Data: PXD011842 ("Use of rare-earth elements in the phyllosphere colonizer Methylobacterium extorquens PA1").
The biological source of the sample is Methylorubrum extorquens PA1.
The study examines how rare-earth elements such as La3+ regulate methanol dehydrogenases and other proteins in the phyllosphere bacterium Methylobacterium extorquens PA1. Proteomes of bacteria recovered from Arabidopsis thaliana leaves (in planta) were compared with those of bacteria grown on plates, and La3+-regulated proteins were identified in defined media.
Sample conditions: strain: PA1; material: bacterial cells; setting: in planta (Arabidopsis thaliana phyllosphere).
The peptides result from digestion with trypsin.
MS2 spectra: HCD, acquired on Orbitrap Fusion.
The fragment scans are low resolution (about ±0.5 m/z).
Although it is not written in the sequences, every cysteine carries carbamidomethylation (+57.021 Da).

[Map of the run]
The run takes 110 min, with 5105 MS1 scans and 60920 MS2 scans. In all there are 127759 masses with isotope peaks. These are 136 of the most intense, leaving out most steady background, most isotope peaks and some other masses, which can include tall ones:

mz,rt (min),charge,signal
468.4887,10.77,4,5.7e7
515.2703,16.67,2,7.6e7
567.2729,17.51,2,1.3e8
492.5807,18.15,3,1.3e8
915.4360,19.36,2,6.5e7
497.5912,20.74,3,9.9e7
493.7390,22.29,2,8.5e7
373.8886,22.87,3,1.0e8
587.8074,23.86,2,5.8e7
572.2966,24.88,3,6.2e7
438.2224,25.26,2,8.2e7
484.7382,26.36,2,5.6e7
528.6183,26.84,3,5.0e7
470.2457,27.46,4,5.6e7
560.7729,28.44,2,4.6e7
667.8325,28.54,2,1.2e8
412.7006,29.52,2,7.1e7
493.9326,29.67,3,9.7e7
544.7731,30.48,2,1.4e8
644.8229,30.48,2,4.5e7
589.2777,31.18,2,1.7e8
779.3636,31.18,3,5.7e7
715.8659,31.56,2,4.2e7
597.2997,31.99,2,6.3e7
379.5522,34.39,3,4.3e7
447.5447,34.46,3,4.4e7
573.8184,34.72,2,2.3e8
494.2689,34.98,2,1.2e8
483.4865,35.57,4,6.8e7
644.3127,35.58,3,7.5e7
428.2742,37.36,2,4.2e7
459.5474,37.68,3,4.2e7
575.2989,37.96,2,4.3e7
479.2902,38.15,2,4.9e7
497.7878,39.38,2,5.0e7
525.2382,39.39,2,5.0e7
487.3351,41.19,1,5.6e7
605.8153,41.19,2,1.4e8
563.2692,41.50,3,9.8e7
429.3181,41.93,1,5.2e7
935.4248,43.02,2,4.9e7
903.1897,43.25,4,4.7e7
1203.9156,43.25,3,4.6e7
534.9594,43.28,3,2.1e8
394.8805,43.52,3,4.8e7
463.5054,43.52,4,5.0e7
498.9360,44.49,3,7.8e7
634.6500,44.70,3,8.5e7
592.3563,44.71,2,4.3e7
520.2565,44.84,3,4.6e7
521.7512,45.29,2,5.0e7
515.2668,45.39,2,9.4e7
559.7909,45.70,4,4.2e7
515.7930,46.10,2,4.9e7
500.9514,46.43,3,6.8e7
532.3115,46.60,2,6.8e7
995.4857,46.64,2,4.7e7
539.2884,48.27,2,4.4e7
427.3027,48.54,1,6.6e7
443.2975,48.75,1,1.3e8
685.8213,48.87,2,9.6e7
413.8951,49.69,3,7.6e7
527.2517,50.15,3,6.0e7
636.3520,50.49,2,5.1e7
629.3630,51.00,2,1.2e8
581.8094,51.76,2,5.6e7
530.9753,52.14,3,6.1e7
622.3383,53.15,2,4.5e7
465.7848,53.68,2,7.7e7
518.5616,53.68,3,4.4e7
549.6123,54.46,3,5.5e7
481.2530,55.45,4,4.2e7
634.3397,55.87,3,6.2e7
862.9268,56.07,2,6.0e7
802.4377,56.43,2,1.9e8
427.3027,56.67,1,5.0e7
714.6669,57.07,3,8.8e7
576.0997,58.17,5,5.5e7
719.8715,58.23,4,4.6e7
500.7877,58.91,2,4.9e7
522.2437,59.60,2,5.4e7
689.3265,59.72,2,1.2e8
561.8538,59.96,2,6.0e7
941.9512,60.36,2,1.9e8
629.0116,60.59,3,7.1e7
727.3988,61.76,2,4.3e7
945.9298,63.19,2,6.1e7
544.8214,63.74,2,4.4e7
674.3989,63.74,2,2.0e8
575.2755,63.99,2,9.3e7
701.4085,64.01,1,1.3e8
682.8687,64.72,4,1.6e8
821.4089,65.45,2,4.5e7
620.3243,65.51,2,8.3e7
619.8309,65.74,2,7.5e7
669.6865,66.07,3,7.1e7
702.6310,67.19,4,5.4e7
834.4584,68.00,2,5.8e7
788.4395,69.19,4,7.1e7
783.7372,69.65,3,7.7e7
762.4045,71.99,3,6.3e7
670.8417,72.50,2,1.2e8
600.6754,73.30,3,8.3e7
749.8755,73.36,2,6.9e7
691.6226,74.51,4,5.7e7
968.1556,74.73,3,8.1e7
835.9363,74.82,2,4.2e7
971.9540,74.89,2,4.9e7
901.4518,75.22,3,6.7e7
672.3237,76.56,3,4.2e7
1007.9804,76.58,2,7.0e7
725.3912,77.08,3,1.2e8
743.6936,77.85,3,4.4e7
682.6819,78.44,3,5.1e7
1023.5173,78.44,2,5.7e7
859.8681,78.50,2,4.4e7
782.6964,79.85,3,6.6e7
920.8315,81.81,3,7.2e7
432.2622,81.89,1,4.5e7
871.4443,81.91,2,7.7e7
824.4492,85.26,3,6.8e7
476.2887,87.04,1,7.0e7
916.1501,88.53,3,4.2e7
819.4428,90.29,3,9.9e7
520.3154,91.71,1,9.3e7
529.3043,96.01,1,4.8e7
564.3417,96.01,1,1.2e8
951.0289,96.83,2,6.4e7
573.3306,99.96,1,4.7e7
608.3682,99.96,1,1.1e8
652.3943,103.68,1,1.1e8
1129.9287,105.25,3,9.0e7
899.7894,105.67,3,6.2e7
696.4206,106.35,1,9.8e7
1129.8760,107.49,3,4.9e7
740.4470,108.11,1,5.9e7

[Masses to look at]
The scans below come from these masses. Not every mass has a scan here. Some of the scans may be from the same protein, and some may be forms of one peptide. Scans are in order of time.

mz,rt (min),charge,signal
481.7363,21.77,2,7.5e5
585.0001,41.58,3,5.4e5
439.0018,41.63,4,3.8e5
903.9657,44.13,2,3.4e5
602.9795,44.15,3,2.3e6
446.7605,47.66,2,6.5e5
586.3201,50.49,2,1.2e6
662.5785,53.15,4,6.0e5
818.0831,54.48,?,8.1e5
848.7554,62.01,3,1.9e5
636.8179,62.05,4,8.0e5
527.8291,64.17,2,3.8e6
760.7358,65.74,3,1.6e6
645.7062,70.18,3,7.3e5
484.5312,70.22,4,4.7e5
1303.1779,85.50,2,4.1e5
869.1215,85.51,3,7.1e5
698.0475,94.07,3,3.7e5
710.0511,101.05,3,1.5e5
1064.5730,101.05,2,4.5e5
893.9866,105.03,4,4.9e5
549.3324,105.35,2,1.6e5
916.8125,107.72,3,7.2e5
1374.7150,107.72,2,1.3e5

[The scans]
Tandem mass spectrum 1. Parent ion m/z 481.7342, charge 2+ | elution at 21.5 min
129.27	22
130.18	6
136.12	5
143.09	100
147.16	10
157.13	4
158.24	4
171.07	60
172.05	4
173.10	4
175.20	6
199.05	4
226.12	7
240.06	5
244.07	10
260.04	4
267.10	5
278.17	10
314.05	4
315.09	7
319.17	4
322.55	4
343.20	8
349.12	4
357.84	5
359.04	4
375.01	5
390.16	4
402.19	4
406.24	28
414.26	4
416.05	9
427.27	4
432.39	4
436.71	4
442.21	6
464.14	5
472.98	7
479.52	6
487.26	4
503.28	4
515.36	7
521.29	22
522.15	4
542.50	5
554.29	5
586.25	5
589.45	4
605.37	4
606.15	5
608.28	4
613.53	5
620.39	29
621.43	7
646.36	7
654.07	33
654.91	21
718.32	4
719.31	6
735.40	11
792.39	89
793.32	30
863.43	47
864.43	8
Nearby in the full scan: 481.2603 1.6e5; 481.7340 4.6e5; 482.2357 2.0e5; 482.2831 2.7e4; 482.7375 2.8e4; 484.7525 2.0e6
Labelled peaks:
y1 +K	147.16
y2 +M	278.17
y4 +GA	406.24
y5 +D	521.29
y6 +V	620.39
y7 +D	735.40
y8 +G	792.39
y9 +A	863.43
b2 +VA	171.07
b4 +GD	343.20
b5 +V	442.21
y1-H2O	129.27
y5-H2O	503.28
y7-NH3	718.32
a2	143.09
a5	414.26
y5 M+1	522.15
y6 M+1	621.43
y8 M+1	793.32
y9 M+1	864.43
Peptide call: VAGDVDGAMK
Conf.: 0.99

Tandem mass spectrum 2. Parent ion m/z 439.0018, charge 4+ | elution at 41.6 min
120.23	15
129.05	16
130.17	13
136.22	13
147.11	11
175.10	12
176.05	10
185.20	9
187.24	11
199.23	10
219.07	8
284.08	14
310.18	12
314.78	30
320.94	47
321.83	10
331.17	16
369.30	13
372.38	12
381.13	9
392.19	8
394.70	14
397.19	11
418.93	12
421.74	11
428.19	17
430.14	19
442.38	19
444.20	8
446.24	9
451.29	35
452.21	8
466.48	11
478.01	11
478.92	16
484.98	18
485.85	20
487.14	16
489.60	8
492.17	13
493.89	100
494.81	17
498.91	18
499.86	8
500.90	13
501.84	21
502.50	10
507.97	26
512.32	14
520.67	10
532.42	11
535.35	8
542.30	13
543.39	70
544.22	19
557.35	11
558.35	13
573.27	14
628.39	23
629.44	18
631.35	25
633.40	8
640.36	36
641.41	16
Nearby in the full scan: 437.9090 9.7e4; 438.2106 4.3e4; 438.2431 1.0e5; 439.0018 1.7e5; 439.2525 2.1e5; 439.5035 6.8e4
Labelled peaks:
y1 +K	147.11
y3 +AL	331.17
y4 +D	446.24
y5 +P	543.39
y6 +P	640.36
y6(2+)	320.94
b8(2+)	451.29
b9(2+) +L	507.97
b10(2+) +V	557.35
y5 M+1	544.22
y6 M+1	641.41
Peptide call: SGTRKEELLVPPDALK
Conf.: 0.99

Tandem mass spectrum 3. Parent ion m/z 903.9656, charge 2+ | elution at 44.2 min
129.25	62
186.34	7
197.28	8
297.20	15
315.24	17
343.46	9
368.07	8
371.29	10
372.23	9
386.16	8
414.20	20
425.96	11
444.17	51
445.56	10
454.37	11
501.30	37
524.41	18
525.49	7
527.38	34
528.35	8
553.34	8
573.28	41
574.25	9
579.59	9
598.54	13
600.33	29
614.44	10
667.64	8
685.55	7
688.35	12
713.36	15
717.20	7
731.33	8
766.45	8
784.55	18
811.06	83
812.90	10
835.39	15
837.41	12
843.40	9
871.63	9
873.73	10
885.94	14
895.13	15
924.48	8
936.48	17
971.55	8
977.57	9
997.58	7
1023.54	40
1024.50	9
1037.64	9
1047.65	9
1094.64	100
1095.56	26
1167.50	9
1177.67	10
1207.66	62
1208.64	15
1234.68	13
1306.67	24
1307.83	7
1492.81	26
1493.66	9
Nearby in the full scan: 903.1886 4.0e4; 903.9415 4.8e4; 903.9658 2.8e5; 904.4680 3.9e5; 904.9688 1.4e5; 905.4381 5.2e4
Labelled peaks:
y4	444.17
y5 +E	573.28
y6 +D	688.35
y7 +F	835.39
y8 +T	936.48
y9 +S	1023.54
y10 +A	1094.64
y11 +I	1207.66
y12 +V	1306.67
y14 +GE	1492.81
y15(2+) +K	811.06
b3 +SVK	315.24
b4 +G	372.23
b5 +E	501.30
b6 +V	600.33
b7 +I	713.36
b8 +A	784.55
b9 +S	871.63
b12 +TFD	1234.68
b3-H2O	297.20
b8-H2O	766.45
a7	685.55
parent-H2O(2+)	895.13
y5 M+1	574.25
y9 M+1	1024.50
y10 M+1	1095.56
y11 M+1	1208.64
y12 M+1	1307.83
y14 M+1	1493.66
Peptide call: SVKGEVIASTFDEPATR
Conf.: 0.99

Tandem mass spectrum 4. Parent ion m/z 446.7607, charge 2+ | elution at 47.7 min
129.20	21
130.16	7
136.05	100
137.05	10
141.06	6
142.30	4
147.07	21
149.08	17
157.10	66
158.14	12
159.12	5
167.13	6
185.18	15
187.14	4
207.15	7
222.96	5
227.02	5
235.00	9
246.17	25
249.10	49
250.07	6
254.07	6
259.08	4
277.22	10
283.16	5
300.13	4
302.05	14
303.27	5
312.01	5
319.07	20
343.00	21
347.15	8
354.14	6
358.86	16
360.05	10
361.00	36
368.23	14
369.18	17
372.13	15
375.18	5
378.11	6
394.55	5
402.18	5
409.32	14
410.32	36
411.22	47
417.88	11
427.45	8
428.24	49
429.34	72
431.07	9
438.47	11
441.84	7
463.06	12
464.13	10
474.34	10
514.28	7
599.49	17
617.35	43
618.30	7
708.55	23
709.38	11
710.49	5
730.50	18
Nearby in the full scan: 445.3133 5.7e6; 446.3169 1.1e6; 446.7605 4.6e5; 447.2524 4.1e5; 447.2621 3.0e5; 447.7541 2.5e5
Labelled peaks:
y1 +K	147.07
y2 +V	246.17
y3 +D	361.00
y4 +L	474.34
y6 +YA	708.55
y7(2+) +I	411.22
b2 +AI	185.18
b2-H2O	167.13
b5-H2O	514.28
a2	157.10
imm Y	136.05
y6 M+1	709.38
Peptide call: AIYALDVK
Conf.: 0.99

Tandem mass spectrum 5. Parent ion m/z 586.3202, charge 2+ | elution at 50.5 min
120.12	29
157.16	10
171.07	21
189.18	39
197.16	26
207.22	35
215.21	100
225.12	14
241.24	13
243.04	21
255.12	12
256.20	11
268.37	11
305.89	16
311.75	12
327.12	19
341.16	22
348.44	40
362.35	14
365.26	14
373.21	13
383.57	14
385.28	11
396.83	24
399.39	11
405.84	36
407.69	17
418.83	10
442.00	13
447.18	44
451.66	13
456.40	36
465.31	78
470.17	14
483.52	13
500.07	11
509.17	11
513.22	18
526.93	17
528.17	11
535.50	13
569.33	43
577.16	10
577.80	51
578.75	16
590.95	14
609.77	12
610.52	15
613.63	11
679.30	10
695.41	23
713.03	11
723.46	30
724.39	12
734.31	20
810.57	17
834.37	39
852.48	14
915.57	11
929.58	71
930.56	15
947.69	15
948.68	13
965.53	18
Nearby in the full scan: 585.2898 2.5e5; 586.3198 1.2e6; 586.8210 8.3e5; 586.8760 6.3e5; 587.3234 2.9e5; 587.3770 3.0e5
Labelled peaks:
y1 +T	120.12
y2 +S	207.22
y8	929.58
y8(2+)	465.31
b2 +EL	243.04
b7	852.48
b8 +L	965.53
b2-H2O	225.12
a2	215.21
parent-H2O(2+)	577.80
y8 M+1	930.56
Peptide call: ELPLRDQLST
Conf.: 0.99

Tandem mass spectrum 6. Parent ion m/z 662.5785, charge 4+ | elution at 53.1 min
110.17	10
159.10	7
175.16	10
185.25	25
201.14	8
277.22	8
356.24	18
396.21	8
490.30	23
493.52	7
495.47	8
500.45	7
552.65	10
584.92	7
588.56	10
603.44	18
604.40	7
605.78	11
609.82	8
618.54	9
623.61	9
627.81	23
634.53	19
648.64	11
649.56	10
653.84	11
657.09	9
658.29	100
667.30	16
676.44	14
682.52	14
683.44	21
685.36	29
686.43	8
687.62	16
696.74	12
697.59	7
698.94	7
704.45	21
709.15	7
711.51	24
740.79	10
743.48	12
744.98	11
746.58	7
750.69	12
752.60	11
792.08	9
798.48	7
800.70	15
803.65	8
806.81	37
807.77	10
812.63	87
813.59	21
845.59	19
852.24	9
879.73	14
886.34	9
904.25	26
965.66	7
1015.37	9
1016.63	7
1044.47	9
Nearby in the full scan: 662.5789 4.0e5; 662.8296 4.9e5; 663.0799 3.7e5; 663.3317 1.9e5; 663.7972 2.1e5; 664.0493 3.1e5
Labelled peaks:
y1 +R	175.16
y4 +SVE	490.30
y5 +I	603.44
y6 +T	704.45
y10(2+)	627.81
y11(2+) +H	696.74
y18(3+)	750.69
y19(3+) +W	812.63
y20(3+) +V	845.59
b4	500.45
b8	1015.37
b12(2+)	740.79
b14(2+) +YY	904.25
b16(3+) +HT	682.52
a2	185.25
y19-H2O(3+) or y19-NH3(3+)	806.81
parent-H2O(4+)	658.29
imm H	110.17
imm W	159.10
y5 M+1	604.40
Peptide call: LVWTREDDIQHSYYHTISVER
Conf.: 0.99

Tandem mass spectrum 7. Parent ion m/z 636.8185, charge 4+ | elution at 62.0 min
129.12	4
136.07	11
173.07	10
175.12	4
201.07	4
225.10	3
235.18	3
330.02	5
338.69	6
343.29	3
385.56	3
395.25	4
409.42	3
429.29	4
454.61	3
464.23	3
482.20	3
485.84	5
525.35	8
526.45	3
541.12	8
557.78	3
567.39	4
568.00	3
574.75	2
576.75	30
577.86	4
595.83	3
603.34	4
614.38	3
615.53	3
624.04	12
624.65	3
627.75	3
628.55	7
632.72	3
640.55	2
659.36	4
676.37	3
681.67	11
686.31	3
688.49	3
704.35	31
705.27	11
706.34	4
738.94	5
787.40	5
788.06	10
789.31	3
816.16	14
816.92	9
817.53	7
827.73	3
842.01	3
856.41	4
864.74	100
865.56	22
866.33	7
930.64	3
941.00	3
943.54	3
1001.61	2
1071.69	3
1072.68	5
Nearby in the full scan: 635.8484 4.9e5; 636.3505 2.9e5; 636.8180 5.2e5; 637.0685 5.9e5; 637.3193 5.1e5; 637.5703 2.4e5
Labelled peaks:
y1 +R	175.12
y10(2+)	624.04
y11(2+) +D	681.67
y12(2+) +D	738.94
y13(2+) +P	787.40
y13(3+)	525.35
y14(2+) +G	816.16
y15(2+) +P	864.74
y15(3+)	576.75
b2 +SH	225.10
b5 +DSN	541.12
b6 +Y	704.35
b7 +L	817.53
b14(2+)	788.06
b6-H2O	686.31
imm Y	136.07
b6 M+1	705.27
Peptide call: SHDSNYLPGPDDIYISPTQIRR
Conf.: 0.99

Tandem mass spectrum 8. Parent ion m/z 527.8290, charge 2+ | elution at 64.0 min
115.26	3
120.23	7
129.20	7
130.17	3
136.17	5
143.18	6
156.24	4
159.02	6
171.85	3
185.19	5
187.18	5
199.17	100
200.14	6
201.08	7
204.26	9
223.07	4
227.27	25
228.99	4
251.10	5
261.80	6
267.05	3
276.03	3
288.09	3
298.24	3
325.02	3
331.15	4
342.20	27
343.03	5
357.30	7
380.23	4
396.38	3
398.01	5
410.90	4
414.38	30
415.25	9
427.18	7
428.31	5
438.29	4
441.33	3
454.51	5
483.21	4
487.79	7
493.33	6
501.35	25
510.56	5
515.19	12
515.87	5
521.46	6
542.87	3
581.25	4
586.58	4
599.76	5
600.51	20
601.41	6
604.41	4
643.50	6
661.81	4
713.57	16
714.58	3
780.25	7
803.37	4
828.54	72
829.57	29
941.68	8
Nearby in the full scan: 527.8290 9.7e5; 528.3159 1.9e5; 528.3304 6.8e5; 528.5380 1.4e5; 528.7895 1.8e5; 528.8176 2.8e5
Labelled peaks:
y2 +GK	204.26
y4 +PI	414.38
y5 +S	501.35
y6 +V	600.51
y7 +I	713.57
y8 +D	828.54
y9 +I	941.68
b2 +II	227.27
b3 +D	342.20
y1-H2O	129.20
y2-NH3	187.18
y4-H2O	396.38
a2	199.17
y4 M+1	415.25
y6 M+1	601.41
y7 M+1	714.58
y8 M+1	829.57
Peptide call: IIDIVSPIGK
Conf.: 0.99

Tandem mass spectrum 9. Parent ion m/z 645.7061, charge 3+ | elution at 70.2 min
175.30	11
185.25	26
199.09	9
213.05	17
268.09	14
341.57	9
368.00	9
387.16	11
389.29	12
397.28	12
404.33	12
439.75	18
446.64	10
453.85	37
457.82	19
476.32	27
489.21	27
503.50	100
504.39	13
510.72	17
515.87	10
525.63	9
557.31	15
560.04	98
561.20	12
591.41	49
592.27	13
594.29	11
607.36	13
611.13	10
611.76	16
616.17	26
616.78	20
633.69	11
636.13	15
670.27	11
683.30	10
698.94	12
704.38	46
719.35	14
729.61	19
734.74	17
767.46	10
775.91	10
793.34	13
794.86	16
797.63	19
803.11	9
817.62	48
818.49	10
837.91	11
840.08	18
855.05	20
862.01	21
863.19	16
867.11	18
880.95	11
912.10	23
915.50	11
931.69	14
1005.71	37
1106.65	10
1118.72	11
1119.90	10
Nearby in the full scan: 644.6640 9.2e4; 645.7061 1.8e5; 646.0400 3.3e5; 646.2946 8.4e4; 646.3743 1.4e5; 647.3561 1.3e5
Labelled peaks:
y1 +R	175.30
y3 +IT	389.29
y4 +S	476.32
y5 +D	591.41
y6 +L	704.38
y7 +L	817.62
y14(2+)	797.63
y15(2+) +E	862.01
b2 +LV	213.05
b7(2+)	404.33
b8(2+) +V	453.85
b9 +V	1005.71
b9(2+)	503.50
b10 +I	1118.72
b10(2+)	560.04
b11(2+) +L	616.78
b16(2+)	880.95
a2	185.25
y5 M+1	592.27
y7 M+1	818.49
Peptide call: LVEHGRDVVILLDSITR
Conf.: 0.99

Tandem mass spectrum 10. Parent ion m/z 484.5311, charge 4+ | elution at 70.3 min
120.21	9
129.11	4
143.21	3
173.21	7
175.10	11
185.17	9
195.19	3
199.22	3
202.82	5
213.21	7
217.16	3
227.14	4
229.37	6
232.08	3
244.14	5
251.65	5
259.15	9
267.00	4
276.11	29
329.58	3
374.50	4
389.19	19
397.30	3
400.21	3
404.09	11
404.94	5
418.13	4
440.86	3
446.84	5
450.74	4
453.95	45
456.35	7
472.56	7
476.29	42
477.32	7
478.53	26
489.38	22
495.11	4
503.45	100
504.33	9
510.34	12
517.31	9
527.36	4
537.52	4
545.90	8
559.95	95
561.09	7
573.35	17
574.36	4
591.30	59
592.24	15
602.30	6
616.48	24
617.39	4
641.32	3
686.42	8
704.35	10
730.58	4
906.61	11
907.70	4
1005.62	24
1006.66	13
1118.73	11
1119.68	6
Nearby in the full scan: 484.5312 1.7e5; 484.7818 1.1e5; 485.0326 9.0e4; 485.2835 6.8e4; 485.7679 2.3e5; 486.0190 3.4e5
The same neutral mass as scan 9, at another charge and at about the same time. Shared peaks include that scan's b10, b10(2+), b11(2+), y1, y3, y4, y5 and y6.
Labelled peaks:
y1 +R	175.10
y2 +T	276.11
y3 +I	389.19
y4 +S	476.29
y5 +D	591.30
y6 +L	704.35
b2 +LV	213.21
b7(2+)	404.09
b8 +V	906.61
b8(2+)	453.95
b9 +V	1005.62
b9(2+)	503.45
b10 +I	1118.73
b10(2+)	559.95
b11(2+) +L	616.48
b13(2+) +LD	730.58
y2-NH3	259.15
y5-H2O	573.35
y6-H2O	686.42
a2	185.17
y4 M+1	477.32
y5 M+1	592.24
b8 M+1	907.70
b9 M+1	1006.66
b10 M+1	1119.68
Peptide call: LVEHGRDVVILLDSITR
Conf.: 0.99

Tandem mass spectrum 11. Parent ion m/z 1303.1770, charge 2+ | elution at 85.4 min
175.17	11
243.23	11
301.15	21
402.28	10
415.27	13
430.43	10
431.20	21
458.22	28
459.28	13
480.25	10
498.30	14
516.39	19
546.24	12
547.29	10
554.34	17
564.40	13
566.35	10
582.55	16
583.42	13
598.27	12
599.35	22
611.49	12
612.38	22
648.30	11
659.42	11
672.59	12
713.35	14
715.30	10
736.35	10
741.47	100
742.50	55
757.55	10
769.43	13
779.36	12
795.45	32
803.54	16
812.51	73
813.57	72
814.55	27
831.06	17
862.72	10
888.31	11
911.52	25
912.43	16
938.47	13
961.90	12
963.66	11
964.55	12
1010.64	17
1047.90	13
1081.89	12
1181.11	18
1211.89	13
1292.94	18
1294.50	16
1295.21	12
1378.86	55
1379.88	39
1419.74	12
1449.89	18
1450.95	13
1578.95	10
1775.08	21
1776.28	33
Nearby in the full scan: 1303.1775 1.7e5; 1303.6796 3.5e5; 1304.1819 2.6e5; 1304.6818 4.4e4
Labelled peaks:
y1 +R	175.17
y4 +LVA	458.22
y7 +PAD	741.47
y8 +A	812.51
y9 +V	911.52
y10 +V	1010.64
y14	1378.86
y15 +A	1449.89
y16 +E	1578.95
y18 +PV	1775.08
y18(2+)	888.31
y19(2+) +T	938.47
b4	431.20
b5 +D	546.24
y8-NH3	795.45
b6-H2O	599.35
b7-NH3	713.35
parent-H2O(2+)	1294.50
y7 M+1	742.50
y9 M+1	912.43
y14 M+1	1379.88
y15 M+1	1450.95
Peptide call: TSQNDALTPVEAPAEAVVAPADLVAR
Conf.: 0.99

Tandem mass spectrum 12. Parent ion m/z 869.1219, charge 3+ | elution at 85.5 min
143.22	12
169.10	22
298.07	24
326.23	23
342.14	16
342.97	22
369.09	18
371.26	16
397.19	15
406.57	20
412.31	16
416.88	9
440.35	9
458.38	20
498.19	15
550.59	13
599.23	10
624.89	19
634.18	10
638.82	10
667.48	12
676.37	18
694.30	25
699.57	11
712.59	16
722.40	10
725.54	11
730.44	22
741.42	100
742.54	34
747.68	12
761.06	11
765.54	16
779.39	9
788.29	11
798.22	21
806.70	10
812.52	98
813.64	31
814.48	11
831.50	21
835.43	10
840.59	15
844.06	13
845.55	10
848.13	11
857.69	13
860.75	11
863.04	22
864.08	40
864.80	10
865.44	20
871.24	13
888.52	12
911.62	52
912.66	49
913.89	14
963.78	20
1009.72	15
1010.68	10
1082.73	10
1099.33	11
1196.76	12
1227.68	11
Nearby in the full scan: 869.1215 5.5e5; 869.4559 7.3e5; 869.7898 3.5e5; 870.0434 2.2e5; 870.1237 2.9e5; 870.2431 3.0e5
The same neutral mass as scan 11, at another charge and at about the same time. The peaks in common include scan 11's y4, y7, y8, y9 and y10.
Labelled peaks:
y4	458.38
y7 +PAD	741.42
y7(2+)	371.26
y8 +A	812.52
y9 +V	911.62
y10 +V	1010.68
y15(2+)	725.54
b7	730.44
b8 +T	831.50
b12	1227.68
b17(2+)	848.13
y4-H2O	440.35
y7 M+1	742.54
y8 M+1	813.64
Peptide call: TSQNDALTPVEAPAEAVVAPADLVAR
Conf.: 0.90

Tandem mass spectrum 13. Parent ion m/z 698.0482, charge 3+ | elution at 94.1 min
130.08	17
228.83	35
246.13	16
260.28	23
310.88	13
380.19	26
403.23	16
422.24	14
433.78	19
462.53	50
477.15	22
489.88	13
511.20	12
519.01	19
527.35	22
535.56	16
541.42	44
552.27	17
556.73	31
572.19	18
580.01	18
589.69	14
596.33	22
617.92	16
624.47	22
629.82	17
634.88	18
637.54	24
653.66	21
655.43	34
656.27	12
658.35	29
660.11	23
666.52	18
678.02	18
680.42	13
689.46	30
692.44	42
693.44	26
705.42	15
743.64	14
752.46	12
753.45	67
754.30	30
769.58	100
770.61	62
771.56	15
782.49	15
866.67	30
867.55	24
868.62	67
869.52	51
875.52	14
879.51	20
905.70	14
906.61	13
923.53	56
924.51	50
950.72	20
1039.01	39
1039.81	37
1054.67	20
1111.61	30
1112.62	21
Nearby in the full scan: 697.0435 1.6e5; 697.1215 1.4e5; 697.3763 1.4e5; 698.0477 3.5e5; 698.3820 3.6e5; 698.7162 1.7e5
Labelled peaks:
y2 +LK	260.28
y5 +PLA	541.42
y6 +N	655.43
y7 +N	769.58
y8 +V	868.62
b3 +HEL	380.19
b5 +PF	624.47
b6 +E	753.45
b7 +L	866.67
b7(2+)	433.78
b8 +G	923.53
b8(2+)	462.53
b9 +M	1054.67
b10 +G	1111.61
b10(2+)	556.73
y6-H2O	637.54
y7-NH3	752.46
b9-H2O(2+)	519.01
b12-H2O(2+)	653.66
parent-H2O(3+)	692.44
y6 M+1	656.27
b6 M+1	754.30
y7 M+1	770.61
b10 M+1	1112.62
Peptide call: HELPFELGMGLVNNPLALK
Conf.: 0.99

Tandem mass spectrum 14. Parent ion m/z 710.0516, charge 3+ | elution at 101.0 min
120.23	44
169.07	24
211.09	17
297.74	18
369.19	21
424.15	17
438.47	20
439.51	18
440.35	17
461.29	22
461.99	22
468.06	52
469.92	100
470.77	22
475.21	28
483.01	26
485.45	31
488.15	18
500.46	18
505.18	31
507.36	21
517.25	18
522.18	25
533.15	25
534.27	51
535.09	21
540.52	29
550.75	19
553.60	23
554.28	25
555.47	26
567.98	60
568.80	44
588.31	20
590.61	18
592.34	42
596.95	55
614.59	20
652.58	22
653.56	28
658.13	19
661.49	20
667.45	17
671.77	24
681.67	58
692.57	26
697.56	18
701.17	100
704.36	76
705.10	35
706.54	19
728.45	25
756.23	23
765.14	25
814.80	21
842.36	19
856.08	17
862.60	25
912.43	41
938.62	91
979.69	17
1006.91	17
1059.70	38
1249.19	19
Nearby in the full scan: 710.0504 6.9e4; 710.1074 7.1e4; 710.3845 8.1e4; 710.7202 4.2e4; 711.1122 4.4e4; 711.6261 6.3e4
Labelled peaks:
y6	614.59
y8 +GG	728.45
y10 +PL	938.62
y10(2+)	469.92
b9	912.43
b10 +F	1059.70
b13(2+) +MPL	701.17
b16(2+) +GGI	814.80
parent-H2O(3+)	704.36
imm F	120.23
Peptide call: IEGGEIPSEFMPLGGIAVIAK
Conf.: 0.90

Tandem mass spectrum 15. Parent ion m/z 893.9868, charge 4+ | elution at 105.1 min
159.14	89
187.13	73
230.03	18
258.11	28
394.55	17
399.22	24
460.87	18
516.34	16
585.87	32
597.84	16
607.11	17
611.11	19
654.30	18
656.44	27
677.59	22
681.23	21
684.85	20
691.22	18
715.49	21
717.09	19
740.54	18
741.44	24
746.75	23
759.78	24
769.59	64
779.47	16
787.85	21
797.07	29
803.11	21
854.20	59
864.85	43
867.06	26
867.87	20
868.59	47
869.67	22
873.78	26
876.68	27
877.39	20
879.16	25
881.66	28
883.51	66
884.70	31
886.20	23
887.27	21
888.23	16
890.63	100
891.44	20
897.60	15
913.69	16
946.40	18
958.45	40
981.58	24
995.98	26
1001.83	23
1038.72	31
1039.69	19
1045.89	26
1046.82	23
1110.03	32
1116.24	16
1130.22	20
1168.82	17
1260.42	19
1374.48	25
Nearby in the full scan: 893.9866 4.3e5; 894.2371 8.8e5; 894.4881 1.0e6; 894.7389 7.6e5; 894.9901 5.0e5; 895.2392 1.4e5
Labelled peaks:
y7	769.59
y8 +V	868.59
y9 +L	981.58
y10 +G	1038.72
y17(2+)	913.69
y25(2+)	1374.48
b2 +SV	187.13
b3 +A	258.11
b15(2+)	741.44
b25(3+)	864.85
a2	159.14
y8 M+1	869.67
y10 M+1	1039.69
Peptide call: SVAPTIGSIFAPDPKHELPFELGMGLVNNPLALK
Conf.: 0.90

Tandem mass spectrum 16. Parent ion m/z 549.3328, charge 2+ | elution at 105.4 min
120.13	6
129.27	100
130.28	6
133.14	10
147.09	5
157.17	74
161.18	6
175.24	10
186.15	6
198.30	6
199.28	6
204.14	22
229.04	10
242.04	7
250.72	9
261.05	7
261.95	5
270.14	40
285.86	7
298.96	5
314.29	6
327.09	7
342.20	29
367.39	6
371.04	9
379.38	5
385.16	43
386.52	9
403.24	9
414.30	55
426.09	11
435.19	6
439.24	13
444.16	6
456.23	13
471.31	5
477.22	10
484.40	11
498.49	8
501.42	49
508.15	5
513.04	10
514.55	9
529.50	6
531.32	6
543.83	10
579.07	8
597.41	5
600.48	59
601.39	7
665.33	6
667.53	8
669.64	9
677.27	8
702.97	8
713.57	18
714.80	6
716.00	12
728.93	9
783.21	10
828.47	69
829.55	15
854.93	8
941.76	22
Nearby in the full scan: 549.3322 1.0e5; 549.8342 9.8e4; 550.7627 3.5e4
Compared with scan 8, this peptide measures about 43.01 Da heavier. The peaks in common include scan 8's y2, y4, y5, y6, y7, y8 and y9. Moved by the same mass: that scan's b2 to 270.14, b3 to 385.16.
Labelled peaks:
y1 +K	147.09
y2 +G	204.14
y4 +PI	414.30
y5 +S	501.42
y6 +V	600.48
y7 +I	713.57
y8 +D	828.47
y9 +I	941.76
y9(2+)	471.31
b1 +[Carbamyl]-I	157.17
b2 +I	270.14
b3 +D	385.16
b4 +I	498.49
b5 +V	597.41
y2-H2O	186.15
y5-NH3	484.40
b3-H2O	367.39
a1	129.27
y6 M+1	601.39
y8 M+1	829.55
Peptide call: [Carbamyl]-IIDIVSPIGK
Conf.: 0.85
Other contenders: something else (prob. 0.15)

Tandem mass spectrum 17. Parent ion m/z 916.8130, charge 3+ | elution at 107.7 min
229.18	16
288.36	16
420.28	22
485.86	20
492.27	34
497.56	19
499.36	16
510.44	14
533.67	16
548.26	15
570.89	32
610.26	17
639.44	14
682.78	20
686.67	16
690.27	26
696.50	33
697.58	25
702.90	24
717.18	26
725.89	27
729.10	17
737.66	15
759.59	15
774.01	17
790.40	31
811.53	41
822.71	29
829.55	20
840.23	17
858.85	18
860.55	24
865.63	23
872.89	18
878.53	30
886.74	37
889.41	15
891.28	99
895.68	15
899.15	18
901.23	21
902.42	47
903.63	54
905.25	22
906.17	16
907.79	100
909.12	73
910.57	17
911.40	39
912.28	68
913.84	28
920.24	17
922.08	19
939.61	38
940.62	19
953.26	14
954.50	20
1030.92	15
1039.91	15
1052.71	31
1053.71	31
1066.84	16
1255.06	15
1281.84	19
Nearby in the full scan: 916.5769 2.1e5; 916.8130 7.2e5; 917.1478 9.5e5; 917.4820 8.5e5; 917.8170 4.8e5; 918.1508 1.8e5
Labelled peaks:
y2 +LR	288.36
y4 +GF	492.27
y5 +F	639.44
y6 +G	696.50
y7 +D	811.53
y8 +Q	939.61
y9 +L	1052.71
b11(2+)	570.89
b17-H2O(2+)	840.23
a8	829.55
y8 M+1	940.62
Peptide call: QLAANETEIIGAGTVEVLQDGFGFLR
Conf.: 0.90

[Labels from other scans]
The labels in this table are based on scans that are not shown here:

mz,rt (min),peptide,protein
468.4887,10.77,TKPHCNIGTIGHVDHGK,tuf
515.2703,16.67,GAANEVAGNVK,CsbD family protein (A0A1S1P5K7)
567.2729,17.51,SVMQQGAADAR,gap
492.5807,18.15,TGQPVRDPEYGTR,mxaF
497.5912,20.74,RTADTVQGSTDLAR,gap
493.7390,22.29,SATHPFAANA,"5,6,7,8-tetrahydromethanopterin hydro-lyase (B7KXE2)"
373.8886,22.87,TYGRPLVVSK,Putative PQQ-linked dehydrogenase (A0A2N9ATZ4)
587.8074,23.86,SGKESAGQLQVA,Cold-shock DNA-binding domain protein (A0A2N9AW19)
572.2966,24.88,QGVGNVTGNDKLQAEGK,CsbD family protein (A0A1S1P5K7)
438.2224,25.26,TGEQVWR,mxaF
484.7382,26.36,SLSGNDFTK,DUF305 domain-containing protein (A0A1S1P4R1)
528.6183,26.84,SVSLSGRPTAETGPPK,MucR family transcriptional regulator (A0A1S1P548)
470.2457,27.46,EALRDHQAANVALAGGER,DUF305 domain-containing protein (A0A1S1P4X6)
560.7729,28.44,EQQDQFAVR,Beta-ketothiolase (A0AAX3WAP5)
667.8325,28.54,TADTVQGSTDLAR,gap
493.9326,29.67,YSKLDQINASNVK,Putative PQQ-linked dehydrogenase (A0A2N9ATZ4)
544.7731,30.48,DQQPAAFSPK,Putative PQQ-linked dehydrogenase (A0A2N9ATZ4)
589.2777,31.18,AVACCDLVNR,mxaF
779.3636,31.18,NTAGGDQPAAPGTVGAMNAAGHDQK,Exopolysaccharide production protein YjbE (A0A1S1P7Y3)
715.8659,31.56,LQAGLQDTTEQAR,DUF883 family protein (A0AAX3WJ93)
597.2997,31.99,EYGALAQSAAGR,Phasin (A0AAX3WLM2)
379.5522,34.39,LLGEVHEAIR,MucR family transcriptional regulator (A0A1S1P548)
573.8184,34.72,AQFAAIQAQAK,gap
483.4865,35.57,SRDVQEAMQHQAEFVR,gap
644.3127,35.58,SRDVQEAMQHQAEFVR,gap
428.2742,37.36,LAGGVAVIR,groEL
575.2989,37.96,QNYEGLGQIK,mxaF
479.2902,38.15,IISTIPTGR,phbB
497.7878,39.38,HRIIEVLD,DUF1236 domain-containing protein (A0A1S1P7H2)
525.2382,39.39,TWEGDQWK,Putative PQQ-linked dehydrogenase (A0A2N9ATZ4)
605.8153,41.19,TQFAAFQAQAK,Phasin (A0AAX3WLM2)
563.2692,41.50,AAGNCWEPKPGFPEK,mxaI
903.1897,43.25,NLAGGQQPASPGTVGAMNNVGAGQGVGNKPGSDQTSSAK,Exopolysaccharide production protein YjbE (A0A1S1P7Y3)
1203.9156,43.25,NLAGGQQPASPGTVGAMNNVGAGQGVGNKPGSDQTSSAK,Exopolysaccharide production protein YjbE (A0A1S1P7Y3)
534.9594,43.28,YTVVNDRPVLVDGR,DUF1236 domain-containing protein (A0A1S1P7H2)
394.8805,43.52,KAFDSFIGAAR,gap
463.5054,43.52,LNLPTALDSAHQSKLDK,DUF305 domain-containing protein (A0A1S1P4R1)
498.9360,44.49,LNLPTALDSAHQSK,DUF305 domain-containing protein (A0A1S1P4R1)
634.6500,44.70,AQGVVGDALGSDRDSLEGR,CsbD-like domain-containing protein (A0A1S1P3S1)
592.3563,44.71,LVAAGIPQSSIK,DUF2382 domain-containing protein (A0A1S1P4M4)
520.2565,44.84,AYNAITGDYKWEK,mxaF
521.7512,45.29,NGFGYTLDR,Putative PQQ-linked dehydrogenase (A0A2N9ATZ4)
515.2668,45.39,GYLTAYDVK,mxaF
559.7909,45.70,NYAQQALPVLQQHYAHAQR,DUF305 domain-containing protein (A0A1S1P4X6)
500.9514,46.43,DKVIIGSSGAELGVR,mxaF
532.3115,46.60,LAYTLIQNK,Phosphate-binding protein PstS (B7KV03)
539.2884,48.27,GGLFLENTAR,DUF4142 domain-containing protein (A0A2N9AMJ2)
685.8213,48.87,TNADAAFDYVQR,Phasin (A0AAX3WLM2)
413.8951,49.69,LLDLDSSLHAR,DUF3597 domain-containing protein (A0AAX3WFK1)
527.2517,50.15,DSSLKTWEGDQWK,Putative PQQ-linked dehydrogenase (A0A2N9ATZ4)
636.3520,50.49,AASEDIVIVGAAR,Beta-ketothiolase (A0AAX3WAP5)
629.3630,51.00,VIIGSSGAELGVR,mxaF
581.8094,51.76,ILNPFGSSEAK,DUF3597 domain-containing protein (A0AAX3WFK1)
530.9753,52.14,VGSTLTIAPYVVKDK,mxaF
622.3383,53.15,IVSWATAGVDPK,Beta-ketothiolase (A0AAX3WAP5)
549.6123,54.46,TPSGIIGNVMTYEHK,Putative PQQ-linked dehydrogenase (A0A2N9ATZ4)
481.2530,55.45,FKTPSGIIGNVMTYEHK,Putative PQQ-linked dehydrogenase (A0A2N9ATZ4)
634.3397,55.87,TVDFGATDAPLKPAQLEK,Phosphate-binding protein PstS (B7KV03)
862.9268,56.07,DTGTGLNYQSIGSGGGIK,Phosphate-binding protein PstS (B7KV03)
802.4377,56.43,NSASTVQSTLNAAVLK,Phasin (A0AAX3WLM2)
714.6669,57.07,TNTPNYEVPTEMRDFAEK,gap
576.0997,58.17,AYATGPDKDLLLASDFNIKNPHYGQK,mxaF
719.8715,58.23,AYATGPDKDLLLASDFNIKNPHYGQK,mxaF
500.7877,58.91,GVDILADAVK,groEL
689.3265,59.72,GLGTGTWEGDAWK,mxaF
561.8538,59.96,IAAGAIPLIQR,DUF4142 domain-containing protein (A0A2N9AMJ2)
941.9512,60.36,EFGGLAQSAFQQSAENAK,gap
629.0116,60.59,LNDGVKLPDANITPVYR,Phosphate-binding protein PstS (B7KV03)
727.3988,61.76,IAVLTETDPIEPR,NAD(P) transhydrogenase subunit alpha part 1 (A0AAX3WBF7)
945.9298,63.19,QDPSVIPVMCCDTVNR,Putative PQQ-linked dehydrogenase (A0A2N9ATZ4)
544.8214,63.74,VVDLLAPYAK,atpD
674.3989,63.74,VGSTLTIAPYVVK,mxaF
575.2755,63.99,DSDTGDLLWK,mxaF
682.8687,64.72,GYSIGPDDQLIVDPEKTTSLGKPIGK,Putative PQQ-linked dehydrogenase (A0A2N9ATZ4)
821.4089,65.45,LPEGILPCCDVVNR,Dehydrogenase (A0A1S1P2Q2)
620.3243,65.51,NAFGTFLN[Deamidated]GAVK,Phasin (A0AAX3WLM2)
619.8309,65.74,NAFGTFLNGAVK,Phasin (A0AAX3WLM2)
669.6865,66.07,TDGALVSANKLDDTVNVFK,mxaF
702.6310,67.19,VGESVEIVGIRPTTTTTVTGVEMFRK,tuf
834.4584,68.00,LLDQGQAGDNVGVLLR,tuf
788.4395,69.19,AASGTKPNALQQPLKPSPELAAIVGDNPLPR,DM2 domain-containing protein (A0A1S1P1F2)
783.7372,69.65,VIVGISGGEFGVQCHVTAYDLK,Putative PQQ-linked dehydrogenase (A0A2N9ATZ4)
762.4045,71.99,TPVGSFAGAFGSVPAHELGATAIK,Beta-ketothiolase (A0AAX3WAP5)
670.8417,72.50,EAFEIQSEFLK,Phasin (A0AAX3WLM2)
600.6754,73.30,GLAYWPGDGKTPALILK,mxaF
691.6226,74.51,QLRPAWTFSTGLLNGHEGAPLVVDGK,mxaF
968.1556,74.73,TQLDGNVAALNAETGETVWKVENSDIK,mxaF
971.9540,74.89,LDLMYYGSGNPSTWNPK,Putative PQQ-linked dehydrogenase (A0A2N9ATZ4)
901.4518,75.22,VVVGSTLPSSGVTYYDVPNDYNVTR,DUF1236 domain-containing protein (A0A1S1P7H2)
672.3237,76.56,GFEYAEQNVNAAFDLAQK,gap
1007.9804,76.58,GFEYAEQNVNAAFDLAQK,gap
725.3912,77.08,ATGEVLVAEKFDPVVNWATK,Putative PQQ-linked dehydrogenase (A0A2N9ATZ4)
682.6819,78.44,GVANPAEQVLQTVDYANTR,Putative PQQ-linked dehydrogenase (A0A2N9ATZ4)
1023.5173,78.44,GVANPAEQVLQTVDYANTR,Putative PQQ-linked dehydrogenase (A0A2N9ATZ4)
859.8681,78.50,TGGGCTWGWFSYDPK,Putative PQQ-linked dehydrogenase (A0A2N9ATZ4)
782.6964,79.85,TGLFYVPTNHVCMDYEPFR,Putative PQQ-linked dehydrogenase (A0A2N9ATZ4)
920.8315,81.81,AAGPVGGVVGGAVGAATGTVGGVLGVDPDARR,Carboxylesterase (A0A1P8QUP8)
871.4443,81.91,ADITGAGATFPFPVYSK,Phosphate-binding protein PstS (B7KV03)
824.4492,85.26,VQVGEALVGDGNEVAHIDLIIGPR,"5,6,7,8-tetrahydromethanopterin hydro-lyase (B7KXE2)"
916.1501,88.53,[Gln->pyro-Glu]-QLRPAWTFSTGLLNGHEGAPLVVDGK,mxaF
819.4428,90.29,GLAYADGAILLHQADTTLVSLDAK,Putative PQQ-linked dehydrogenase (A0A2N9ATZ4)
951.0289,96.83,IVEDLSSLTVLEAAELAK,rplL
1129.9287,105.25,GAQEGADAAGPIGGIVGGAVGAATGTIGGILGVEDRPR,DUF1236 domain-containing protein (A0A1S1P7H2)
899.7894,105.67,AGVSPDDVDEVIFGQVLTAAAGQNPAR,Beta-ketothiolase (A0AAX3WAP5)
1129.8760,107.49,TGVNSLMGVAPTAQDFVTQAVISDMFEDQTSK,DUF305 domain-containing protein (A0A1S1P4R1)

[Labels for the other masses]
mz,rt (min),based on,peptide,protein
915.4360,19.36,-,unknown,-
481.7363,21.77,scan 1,VAGDVDGAMK,Xanthine dehydrogenase family protein molybdopterin-binding subunit (A0AAX3WDQ1)
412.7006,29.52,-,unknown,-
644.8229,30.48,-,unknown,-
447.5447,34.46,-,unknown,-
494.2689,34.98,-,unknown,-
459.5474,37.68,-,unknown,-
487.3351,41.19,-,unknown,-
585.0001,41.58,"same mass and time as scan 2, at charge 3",SGTRKEELLVPPDALK,rho
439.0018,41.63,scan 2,SGTRKEELLVPPDALK,rho
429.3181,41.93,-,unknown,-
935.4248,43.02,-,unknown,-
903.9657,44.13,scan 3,SVKGEVIASTFDEPATR,rho
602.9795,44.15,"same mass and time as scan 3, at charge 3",SVKGEVIASTFDEPATR,rho
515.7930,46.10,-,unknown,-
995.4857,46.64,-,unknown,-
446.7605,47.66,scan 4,AIYALDVK,Xanthine dehydrogenase family protein molybdopterin-binding subunit (A0AAX3WDQ1)
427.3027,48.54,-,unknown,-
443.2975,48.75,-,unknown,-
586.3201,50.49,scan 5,ELPLRDQLST,Xanthine dehydrogenase family protein molybdopterin-binding subunit (A0AAX3WDQ1)
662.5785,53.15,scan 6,LVWTREDDIQHSYYHTISVER,Xanthine dehydrogenase family protein molybdopterin-binding subunit (A0AAX3WDQ1)
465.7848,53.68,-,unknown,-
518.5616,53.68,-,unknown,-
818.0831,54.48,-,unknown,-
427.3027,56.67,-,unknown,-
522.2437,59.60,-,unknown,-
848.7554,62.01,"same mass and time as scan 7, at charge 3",SHDSNYLPGPDDIYISPTQIRR,rho
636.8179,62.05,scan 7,SHDSNYLPGPDDIYISPTQIRR,rho
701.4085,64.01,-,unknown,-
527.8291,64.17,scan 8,IIDIVSPIGK,rho
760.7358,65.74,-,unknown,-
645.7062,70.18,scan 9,LVEHGRDVVILLDSITR,rho
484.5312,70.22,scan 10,LVEHGRDVVILLDSITR,rho
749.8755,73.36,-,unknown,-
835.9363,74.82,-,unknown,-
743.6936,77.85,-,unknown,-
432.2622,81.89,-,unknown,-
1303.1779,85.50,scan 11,TSQNDALTPVEAPAEAVVAPADLVAR,rho
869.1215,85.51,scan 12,TSQNDALTPVEAPAEAVVAPADLVAR,rho
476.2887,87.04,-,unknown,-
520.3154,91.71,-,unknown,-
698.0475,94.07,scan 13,HELPFELGMGLVNNPLALK,Xanthine dehydrogenase family protein molybdopterin-binding subunit (A0AAX3WDQ1)
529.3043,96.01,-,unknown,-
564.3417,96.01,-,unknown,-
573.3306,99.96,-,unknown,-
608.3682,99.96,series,"probably an ethoxylated polymer, one of a series 44.026 Da apart in neutral mass",-
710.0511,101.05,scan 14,IEGGEIPSEFMPLGGIAVIAK,Xanthine dehydrogenase family protein molybdopterin-binding subunit (A0AAX3WDQ1)
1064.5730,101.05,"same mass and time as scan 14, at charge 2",IEGGEIPSEFMPLGGIAVIAK,Xanthine dehydrogenase family protein molybdopterin-binding subunit (A0AAX3WDQ1)
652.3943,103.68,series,"probably an ethoxylated polymer, one of a series 44.026 Da apart in neutral mass",-
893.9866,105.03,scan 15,SVAPTIGSIFAPDPKHELPFELGMGLVNNPLALK,Xanthine dehydrogenase family protein molybdopterin-binding subunit (A0AAX3WDQ1)
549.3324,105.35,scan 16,[Carbamyl]-IIDIVSPIGK,rho
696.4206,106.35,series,"probably an ethoxylated polymer, one of a series 44.026 Da apart in neutral mass",-
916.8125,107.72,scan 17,QLAANETEIIGAGTVEVLQDGFGFLR,rho
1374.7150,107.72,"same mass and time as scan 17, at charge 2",QLAANETEIIGAGTVEVLQDGFGFLR,rho
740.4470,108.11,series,"probably an ethoxylated polymer, one of a series 44.026 Da apart in neutral mass",-

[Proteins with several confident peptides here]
- Scans 1, 4, 5, 6, 13, 14 and 15: 7 peptides of Xanthine dehydrogenase family protein molybdopterin-binding subunit (KEC54_26000, A0AAX3WDQ1, Methylorubrum extorquens). These scans cover residues 241-248, 287-307, 353-362, 460-480, 498-531 and 774-783 of its 783 residues.
- Scans 2, 3, 7, 8, 9, 10, 11, 12, 16 and 17: 7 peptides of Transcription termination factor Rho (rho, A0A2N9AUW6, Methylorubrum extorquens). These scans cover residues 42-67, 110-157, 230-239, 291-307, 322-338 and 432-447 of its 487 residues.